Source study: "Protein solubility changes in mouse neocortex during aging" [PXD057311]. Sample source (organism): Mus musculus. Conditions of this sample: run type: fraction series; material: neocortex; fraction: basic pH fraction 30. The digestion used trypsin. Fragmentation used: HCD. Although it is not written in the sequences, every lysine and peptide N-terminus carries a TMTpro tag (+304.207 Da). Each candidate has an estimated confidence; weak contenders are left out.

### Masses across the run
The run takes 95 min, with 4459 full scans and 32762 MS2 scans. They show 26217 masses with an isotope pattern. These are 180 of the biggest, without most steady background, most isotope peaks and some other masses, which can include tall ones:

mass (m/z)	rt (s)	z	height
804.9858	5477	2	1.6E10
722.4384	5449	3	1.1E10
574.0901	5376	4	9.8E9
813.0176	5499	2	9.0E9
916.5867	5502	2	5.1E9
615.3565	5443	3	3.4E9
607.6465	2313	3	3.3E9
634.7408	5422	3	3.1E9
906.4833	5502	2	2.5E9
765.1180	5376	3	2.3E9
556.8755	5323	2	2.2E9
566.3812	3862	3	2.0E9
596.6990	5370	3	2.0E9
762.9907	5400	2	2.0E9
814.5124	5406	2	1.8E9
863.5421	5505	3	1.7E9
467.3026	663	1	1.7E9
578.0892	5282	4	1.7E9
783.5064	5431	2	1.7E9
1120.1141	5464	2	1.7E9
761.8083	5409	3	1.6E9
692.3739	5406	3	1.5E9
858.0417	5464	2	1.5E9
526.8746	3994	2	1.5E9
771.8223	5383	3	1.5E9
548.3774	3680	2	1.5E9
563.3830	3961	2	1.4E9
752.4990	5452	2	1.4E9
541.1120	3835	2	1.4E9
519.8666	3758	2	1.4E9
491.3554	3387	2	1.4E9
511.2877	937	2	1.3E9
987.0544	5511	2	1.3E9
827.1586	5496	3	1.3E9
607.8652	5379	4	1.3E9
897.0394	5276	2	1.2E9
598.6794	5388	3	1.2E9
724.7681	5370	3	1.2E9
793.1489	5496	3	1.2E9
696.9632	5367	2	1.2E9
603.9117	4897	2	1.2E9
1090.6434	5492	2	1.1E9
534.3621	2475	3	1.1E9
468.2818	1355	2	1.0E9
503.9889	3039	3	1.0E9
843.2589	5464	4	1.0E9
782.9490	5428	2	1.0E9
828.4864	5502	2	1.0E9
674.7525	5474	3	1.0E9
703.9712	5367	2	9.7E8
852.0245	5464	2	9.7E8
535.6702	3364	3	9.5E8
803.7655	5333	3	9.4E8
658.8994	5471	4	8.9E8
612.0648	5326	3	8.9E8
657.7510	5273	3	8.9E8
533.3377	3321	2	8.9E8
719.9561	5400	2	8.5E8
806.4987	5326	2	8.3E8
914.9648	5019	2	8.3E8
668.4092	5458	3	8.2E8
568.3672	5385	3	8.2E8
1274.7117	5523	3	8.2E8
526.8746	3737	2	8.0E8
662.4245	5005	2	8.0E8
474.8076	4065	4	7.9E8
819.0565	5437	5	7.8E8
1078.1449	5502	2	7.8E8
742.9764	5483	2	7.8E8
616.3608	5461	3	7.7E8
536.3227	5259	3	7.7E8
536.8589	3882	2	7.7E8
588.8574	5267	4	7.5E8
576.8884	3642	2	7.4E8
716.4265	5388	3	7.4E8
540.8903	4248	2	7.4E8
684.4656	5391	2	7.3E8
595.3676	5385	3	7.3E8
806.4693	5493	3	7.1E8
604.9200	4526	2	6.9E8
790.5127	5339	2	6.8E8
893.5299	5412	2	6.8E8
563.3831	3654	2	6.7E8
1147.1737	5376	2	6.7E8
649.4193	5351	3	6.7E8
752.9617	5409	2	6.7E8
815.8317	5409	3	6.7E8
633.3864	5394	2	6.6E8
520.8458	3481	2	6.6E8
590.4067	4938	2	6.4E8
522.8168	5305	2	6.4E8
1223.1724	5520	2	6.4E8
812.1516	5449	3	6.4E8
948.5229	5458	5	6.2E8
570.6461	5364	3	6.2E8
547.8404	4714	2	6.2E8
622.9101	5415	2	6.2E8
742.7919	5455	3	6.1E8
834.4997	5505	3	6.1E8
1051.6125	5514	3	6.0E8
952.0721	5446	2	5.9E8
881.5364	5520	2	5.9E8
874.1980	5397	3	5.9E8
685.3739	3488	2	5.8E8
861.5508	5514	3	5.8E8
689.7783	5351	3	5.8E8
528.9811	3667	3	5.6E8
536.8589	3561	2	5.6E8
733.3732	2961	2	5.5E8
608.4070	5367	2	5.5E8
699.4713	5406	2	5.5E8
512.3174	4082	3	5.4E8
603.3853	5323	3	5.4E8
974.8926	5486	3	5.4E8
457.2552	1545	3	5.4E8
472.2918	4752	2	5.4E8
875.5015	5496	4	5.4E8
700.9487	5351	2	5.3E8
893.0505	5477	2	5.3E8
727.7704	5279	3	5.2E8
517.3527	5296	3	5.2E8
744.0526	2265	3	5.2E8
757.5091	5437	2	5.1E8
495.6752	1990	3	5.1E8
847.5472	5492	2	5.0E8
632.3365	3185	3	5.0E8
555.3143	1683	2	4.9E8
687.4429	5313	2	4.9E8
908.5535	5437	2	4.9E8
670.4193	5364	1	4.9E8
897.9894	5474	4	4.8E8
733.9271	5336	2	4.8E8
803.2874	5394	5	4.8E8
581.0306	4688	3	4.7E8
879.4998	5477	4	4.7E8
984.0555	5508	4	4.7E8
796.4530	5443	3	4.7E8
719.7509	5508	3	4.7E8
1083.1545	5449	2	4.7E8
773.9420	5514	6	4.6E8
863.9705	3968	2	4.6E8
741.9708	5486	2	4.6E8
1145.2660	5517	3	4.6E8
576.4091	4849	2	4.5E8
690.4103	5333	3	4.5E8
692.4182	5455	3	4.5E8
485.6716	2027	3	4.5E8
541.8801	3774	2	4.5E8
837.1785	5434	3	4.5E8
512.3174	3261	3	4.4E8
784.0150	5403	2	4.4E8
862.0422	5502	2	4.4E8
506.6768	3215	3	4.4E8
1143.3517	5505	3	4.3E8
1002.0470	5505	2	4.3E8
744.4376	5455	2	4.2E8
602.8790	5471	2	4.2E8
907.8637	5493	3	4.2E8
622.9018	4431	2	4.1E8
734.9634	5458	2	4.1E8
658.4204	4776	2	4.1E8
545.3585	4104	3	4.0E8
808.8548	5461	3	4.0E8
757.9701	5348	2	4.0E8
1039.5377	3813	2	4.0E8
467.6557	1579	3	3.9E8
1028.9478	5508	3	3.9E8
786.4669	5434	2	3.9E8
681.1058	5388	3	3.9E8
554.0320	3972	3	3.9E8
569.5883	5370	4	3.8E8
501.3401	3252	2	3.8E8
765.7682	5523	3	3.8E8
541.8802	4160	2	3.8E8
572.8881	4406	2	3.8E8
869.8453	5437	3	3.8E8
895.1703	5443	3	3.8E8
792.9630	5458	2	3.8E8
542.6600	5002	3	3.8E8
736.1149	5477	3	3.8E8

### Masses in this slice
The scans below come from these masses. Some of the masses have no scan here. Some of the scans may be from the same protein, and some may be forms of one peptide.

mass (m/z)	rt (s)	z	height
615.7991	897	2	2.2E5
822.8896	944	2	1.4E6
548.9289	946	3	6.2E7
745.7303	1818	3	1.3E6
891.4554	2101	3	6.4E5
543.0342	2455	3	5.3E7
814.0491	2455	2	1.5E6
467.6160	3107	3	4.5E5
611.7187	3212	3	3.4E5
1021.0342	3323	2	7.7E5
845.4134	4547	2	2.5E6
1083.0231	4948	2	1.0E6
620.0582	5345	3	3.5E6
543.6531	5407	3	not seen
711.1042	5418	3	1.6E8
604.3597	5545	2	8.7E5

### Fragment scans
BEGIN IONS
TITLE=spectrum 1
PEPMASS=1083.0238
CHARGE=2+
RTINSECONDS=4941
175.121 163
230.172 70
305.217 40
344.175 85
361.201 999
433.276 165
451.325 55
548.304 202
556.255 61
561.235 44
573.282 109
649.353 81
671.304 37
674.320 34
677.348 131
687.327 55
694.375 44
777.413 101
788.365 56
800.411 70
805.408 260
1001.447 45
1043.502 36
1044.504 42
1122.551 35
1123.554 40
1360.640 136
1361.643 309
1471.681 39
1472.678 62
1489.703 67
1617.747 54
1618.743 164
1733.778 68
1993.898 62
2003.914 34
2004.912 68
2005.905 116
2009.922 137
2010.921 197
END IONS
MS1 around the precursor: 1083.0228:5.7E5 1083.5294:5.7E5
First choice: QDEQPGYNELNPDWR, 0.99
Fragment assignments: 175.121 y(1) | 305.217 intact tag | 344.175 y(2)-NH3 | 361.201 y(2) | 433.276 b(1) | 548.304 b(2) | 556.255 y(4)-NH3 | 561.235 internal PGYNE | 573.282 y(4) | 649.353 a(3) | 674.320 internal PGYNEL | 677.348 b(3) | 687.327 y(5) | 777.413 a(4) | 800.411 y(6) | 805.408 b(4) | 1043.502 y(8) | 1044.504 y(8) M+1 | 1122.551 b(7) | 1123.554 b(7) M+1 | 1360.640 y(11) | 1471.681 y(12)-NH3 | 1472.678 y(12)-NH3 M+1 | 1617.747 y(13)

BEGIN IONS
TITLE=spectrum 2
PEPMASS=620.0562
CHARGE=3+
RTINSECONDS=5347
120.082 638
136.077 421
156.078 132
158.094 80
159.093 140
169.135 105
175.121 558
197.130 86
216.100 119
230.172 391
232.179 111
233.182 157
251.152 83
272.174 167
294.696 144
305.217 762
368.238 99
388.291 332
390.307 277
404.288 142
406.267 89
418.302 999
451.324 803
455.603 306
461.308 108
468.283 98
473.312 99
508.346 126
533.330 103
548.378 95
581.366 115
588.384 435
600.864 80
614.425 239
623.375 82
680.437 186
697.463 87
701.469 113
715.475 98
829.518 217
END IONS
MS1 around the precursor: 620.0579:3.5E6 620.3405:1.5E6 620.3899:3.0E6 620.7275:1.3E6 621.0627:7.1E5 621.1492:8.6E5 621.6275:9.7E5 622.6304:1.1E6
First choice: IPVTNLSQLHK, 0.99
Fragment assignments: 294.696 y(2)++ | 305.217 intact tag | 390.307 a(1) | 418.302 b(1) | 451.324 y(1) | 588.384 y(2) | 614.425 b(3) | 697.463 b(4)-H2O | 701.469 y(3) | 715.475 b(4) | 829.518 b(5)

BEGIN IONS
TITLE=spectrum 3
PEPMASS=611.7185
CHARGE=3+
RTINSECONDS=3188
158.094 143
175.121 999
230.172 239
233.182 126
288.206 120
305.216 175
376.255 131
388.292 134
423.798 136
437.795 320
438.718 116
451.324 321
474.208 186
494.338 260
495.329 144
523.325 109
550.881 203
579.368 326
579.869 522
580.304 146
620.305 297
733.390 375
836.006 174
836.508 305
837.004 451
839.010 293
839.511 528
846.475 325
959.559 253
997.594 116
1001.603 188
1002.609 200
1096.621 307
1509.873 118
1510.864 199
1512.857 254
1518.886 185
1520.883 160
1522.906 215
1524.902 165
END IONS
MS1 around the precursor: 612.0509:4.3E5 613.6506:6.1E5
First choice: KHLIIGVSSDR, 0.99
Fragment assignments: 158.094 y(1)-NH3 | 175.121 y(1) | 305.216 intact tag | 437.795 b(2)++ | 494.338 b(3)++ | 550.881 b(4)++ | 620.305 y(6) | 733.390 y(7) | 846.475 y(8) | 959.559 y(9) | 1096.621 y(10)

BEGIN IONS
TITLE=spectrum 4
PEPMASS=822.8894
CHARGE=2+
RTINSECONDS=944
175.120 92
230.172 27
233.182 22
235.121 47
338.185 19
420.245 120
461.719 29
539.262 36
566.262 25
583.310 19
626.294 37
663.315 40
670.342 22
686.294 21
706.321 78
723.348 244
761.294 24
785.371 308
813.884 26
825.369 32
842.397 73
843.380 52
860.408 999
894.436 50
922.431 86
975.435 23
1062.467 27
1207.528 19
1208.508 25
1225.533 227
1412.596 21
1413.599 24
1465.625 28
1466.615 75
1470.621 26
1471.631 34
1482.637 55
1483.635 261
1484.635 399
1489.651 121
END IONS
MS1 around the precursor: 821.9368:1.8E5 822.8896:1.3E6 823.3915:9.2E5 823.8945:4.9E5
First choice: DYSDHPSGGSYR, 0.99
Fragment assignments: 175.120 y(1) | 235.121 internal HP | 338.185 y(2) | 420.245 b(1) | 539.262 y(5) | 583.310 b(2) | 626.294 y(6) | 670.342 b(3) | 706.321 y(7)-NH3 | 723.348 y(7) | 785.371 b(4) | 813.884 precursor-H2O++ | 842.397 y(8)-H2O | 843.380 y(8)-NH3 | 860.408 y(8) | 894.436 a(5) | 922.431 b(5) | 975.435 y(9) | 1062.467 y(10) | 1207.528 y(11)-H2O | 1208.508 y(11)-NH3 | 1225.533 y(11)

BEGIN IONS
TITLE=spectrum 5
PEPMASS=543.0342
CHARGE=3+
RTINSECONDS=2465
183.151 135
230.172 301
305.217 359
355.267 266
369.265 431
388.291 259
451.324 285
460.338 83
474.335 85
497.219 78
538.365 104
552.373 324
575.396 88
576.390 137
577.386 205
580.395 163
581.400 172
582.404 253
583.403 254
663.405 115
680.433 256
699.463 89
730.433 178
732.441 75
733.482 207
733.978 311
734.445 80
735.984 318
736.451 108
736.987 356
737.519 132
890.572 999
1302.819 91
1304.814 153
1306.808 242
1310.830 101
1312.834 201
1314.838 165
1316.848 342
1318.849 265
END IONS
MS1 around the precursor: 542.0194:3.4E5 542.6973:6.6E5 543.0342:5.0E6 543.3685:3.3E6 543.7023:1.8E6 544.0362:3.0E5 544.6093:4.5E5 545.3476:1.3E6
First choice: KPLSAAK, 0.70
Fragment assignments: 305.217 intact tag | 369.265 b(1)++ | 451.324 y(1) | 474.335 b(3)++ | 663.405 y(4)-NH3 | 680.433 y(4) | 737.519 b(1) | 890.572 y(6)

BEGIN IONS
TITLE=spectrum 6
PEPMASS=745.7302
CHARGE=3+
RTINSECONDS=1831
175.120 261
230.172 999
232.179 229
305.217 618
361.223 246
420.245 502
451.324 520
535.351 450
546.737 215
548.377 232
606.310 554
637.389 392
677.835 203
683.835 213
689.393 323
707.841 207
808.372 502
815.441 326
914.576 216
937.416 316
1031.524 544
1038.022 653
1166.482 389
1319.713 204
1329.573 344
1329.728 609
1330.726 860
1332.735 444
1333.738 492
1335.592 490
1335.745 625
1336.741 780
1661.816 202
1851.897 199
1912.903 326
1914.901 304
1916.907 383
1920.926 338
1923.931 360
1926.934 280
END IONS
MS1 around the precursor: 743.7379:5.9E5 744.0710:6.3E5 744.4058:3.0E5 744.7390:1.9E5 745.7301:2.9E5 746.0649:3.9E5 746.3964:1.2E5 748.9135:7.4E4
First choice: DADSDENDKGEK, 0.99
Fragment assignments: 305.217 intact tag | 420.245 b(1) | 451.324 y(1) | 535.351 y(4)++ | 606.310 b(3) | 637.389 y(3) | 808.372 b(5) | 815.441 y(9)++ | 937.416 b(6) | 1166.482 b(8)

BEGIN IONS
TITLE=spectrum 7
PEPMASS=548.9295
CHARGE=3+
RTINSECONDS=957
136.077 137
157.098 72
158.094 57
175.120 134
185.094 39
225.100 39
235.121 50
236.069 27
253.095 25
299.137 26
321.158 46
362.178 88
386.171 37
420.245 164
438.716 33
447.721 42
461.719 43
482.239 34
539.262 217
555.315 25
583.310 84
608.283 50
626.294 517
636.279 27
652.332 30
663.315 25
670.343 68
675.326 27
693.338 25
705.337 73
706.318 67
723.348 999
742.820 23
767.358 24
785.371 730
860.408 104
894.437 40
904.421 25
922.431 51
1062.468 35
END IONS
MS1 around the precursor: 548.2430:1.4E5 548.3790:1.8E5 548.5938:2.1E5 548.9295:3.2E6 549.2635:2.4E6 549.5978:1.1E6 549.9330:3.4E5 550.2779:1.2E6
The same neutral mass as scan 4, in a different charge state and at about the same time. The peaks in common include that scan's b(4), b(5), y(1), y(5), y(6), y(7), y(8) and y(10).
First choice: DYSDHPSGGSYR, 0.99
Fragment assignments: 136.077 Y immonium | 157.098 internal PS-CO | 158.094 y(1)-NH3 | 175.120 y(1) | 185.094 internal PS | 225.100 internal DH-CO | 235.121 internal HP | 253.095 internal DH | 299.137 internal PSGG | 321.158 y(2)-NH3 | 362.178 y(7)++ | 386.171 internal PSGGS | 420.245 b(1) | 461.719 b(5)++ | 482.239 y(4) | 539.262 y(5) | 555.315 a(2) | 583.310 b(2) | 608.283 y(6)-H2O | 626.294 y(6) | 652.332 b(3)-H2O | 670.343 b(3) | 705.337 y(7)-H2O | 706.318 y(7)-NH3 | 723.348 y(7) | 767.358 b(4)-H2O | 785.371 b(4) | 860.408 y(8) | 894.437 a(5) | 904.421 b(5)-H2O | 922.431 b(5) | 1062.468 y(10)

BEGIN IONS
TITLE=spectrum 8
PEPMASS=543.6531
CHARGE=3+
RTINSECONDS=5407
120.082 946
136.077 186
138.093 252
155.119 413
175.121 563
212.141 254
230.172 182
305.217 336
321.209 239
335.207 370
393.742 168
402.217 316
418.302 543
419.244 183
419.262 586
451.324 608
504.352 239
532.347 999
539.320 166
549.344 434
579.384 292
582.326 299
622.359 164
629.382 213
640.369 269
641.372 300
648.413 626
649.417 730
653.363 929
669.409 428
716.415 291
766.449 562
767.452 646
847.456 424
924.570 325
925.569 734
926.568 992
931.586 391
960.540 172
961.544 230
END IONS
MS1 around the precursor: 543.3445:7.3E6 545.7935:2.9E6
First choice: NIHLMSPLPFR, 0.99
Fragment assignments: 120.082 F immonium | 175.121 y(1) | 305.217 intact tag | 335.207 b(3)++ | 402.217 y(3)-NH3 | 419.244 y(3) | 419.262 b(1) | 504.352 a(2) | 532.347 b(2) | 629.382 y(5) | 669.409 b(3) | 716.415 y(6) | 847.456 y(7) | 960.540 y(8)

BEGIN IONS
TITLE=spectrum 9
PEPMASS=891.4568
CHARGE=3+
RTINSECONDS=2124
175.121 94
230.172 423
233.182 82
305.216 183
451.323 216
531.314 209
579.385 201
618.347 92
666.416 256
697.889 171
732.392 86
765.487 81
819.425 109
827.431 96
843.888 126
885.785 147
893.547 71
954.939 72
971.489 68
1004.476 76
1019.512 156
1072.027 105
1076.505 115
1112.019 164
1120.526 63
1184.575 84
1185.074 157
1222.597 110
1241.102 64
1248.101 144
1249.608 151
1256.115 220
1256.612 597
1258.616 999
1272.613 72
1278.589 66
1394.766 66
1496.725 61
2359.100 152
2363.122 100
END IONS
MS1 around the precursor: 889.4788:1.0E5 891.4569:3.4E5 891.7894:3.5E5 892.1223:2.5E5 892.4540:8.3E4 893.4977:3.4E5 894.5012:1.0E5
First choice: PESNSAEGSDRSEEQVSGAK, 0.99
Fragment assignments: 305.216 intact tag | 451.323 y(1) | 531.314 b(2) | 579.385 y(3) | 618.347 b(3) | 666.416 y(4) | 697.889 y(10)++ | 732.392 b(4) | 765.487 y(5) | 819.425 b(5) | 827.431 y(13)++ | 885.785 precursor-NH3+++ | 893.547 y(6) | 1019.512 b(7) | 1278.589 b(10) | 1394.766 y(10)

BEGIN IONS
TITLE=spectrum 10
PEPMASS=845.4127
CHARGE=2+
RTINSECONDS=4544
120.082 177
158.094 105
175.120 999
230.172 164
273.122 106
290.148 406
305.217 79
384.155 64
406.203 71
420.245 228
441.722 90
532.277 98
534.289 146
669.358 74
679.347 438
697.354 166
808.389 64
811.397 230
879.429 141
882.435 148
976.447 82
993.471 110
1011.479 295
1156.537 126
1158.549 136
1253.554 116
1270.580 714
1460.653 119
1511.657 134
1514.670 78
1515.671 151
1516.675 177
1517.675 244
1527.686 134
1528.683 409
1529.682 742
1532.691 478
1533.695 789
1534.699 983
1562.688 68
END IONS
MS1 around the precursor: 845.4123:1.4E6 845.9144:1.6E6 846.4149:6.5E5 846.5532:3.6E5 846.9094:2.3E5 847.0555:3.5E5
First choice: DNYNAEFLEDR, 0.99
Fragment assignments: 120.082 F immonium | 158.094 y(1)-NH3 | 175.120 y(1) | 273.122 y(2)-NH3 | 290.148 y(2) | 305.217 intact tag | 420.245 b(1) | 532.277 y(4) | 534.289 b(2) | 669.358 a(3) | 679.347 y(5) | 697.354 b(3) | 808.389 y(6) | 811.397 b(4) | 879.429 y(7) | 882.435 b(5) | 976.447 y(8)-NH3 | 993.471 y(8) | 1011.479 b(6) | 1156.537 y(9) | 1158.549 b(7) | 1253.554 y(10)-NH3 | 1270.580 y(10)

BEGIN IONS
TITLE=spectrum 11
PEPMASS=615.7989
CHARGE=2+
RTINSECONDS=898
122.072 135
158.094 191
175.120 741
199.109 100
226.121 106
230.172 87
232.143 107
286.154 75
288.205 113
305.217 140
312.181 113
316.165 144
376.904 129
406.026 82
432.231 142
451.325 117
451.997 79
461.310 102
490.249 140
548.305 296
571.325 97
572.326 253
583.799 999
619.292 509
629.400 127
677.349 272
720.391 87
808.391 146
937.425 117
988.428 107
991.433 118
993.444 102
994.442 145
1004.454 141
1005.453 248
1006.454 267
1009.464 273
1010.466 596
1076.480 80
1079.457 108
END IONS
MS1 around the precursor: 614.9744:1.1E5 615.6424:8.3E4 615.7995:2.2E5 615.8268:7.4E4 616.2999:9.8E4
First choice: QDEMTM(ox)R, 0.65 or QDEM(ox)TMR, 0.30
The fragments leave the site open.
Fragment assignments under the best match: 158.094 y(1)-NH3 | 175.120 y(1) | 305.217 intact tag | 548.305 b(2) | 677.349 b(3) | 808.391 b(4)

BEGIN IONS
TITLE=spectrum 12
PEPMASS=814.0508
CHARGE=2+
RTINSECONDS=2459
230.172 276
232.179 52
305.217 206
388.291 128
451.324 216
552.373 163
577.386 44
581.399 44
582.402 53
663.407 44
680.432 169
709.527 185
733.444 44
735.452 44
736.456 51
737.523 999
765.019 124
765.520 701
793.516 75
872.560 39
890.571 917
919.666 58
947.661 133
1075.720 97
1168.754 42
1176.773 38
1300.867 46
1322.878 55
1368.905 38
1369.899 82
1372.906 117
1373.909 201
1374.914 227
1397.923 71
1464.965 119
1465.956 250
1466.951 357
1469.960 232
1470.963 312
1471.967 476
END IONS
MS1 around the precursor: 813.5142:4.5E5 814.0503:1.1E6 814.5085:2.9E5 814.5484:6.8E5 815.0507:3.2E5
First choice: KPLSAAK, 0.90
Fragment assignments: 305.217 intact tag | 451.324 y(1) | 663.407 y(4)-NH3 | 680.432 y(4) | 709.527 a(1) | 737.523 b(1) | 793.516 y(5) | 872.560 y(6)-H2O | 890.571 y(6) | 919.666 a(3) | 947.661 b(3) | 1176.773 b(6)

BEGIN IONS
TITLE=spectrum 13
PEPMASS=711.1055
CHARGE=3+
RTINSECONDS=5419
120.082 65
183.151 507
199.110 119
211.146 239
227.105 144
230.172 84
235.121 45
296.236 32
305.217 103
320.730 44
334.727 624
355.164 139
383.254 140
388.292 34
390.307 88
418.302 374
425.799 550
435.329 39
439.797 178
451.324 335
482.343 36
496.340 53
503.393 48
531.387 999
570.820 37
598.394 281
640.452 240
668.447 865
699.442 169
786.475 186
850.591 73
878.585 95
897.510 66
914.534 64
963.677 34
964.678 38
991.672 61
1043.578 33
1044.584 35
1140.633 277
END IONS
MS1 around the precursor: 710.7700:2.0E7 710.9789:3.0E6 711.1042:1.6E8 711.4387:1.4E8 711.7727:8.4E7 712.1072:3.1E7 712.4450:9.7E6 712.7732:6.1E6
First choice: LLHPIIPEQSTFK, 0.99
Fragment assignments: 120.082 F immonium | 183.151 internal PI-CO | 199.110 internal PE-CO | 211.146 internal PI | 227.105 internal PE | 235.121 internal HP | 305.217 intact tag | 334.727 b(3)++ | 355.164 internal PEQ | 383.254 b(4)++ | 390.307 a(1) | 418.302 b(1) | 439.797 b(5)++ | 451.324 y(1) | 496.340 b(6)++ | 503.393 a(2) | 531.387 b(2) | 570.820 y(7)++ | 598.394 y(2) | 640.452 a(3) | 668.447 b(3) | 699.442 y(3) | 786.475 y(4) | 850.591 a(5) | 878.585 b(5) | 897.510 y(5)-NH3 | 914.534 y(5) | 963.677 a(6) | 964.678 a(6) M+1 | 991.672 b(6) | 1043.578 y(6) | 1044.584 y(6) M+1 | 1140.633 y(7)

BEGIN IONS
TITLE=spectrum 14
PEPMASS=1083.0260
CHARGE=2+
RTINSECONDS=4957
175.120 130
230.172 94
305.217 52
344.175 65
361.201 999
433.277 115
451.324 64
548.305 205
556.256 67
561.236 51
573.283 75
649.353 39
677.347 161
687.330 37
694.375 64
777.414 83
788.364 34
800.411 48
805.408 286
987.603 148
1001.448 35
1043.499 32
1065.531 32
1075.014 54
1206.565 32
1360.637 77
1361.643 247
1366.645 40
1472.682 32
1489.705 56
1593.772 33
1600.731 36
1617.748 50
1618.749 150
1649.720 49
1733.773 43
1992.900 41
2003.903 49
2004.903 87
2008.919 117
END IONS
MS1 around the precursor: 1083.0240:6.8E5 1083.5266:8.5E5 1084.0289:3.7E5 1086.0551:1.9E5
The same precursor as scan 1 and at about the same time. Recurring here: that scan's y(1), y(2), y(4), y(5), y(6), y(8), y(11) and y(13).
First choice: QDEQPGYNELNPDWR, 0.99
Fragment assignments: 175.120 y(1) | 305.217 intact tag | 344.175 y(2)-NH3 | 361.201 y(2) | 433.277 b(1) | 548.305 b(2) | 556.256 y(4)-NH3 | 561.236 internal PGYNE | 573.283 y(4) | 649.353 a(3) | 677.347 b(3) | 687.330 y(5) | 777.414 a(4) | 800.411 y(6) | 805.408 b(4) | 1043.499 y(8) | 1206.565 y(9) | 1360.637 y(11) | 1600.731 y(13)-NH3 | 1617.748 y(13)

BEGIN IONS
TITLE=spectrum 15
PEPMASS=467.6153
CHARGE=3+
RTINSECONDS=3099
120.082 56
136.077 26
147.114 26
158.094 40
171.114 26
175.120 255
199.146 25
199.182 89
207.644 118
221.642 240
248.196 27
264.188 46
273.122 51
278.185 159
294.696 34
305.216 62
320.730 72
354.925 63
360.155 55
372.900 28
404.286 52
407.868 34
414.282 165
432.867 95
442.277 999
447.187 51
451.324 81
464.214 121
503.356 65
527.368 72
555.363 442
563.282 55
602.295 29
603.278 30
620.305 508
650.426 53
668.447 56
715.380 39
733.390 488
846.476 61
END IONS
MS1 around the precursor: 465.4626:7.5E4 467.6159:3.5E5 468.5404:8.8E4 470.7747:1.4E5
Against scan 3, the neutral mass is about 432.31 Da lighter. The peaks in common include scan 3's y(1), y(6), y(7) and y(8). Moved by the same mass, divided by the ion's charge: scan 3's b(2)++ to 221.642 (b(1)++ here), b(3)++ to 278.185 (b(2)++ here).
First choice: HLIIGVSSDR, 0.99
Fragment assignments: 158.094 y(1)-NH3 | 171.114 internal IG | 175.120 y(1) | 221.642 b(1)++ | 273.122 y(2)-NH3 | 278.185 b(2)++ | 305.216 intact tag | 360.155 y(3)-NH3 | 414.282 a(1) | 442.277 b(1) | 447.187 y(4)-NH3 | 464.214 y(4) | 527.368 a(2) | 555.363 b(2) | 563.282 y(5) | 602.295 y(6)-H2O | 603.278 y(6)-NH3 | 620.305 y(6) | 668.447 b(3) | 715.380 y(7)-H2O | 733.390 y(7) | 846.476 y(8)

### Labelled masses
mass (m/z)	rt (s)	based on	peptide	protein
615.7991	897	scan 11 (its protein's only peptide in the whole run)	QDEMTM(ox)R (site uncertain)	Fcsk (rests on one peptide)
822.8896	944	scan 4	DYSDHPSGGSYR	Rbmx (or a close relative)
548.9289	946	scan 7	DYSDHPSGGSYR	Rbmx (or a close relative)
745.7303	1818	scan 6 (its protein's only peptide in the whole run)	DADSDENDKGEK	Pum1 (rests on one peptide)
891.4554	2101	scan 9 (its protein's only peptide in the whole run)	PESNSAEGSDRSEEQVSGAK	Hacl1 (rests on one peptide)
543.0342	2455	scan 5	KPLSAAK (uncertain)	Sorbs1, if the peptide is right
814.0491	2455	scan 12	KPLSAAK	Sorbs1
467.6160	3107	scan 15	HLIIGVSSDR	Atp5f1c
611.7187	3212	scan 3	KHLIIGVSSDR	Atp5f1c
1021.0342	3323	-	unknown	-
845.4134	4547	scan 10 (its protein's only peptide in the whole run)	DNYNAEFLEDR	Snx16 (rests on one peptide)
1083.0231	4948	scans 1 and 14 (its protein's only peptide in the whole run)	QDEQPGYNELNPDWR	Nbas (rests on one peptide)
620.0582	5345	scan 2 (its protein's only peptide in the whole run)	IPVTNLSQLHK	Ptprj (rests on one peptide)
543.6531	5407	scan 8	NIHLMSPLPFR	Sorbs1
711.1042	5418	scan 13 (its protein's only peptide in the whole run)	LLHPIIPEQSTFK	Sugt1 (rests on one peptide)
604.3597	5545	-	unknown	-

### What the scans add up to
- Scans 3 and 15: 2 peptides of ATP synthase F(1) complex subunit gamma, mitochondrial (Atp5f1c, Q91VR2). These scans cover residues 90-100 of its 298 residues.
- Scans 8 and 12: 2 peptides of Sorbin and SH3 domain containing 1 (Sorbs1, A0A286YCI8). These scans cover residues 511-517 and 848-858 of its 1290 residues. Scan 5 may belong here too.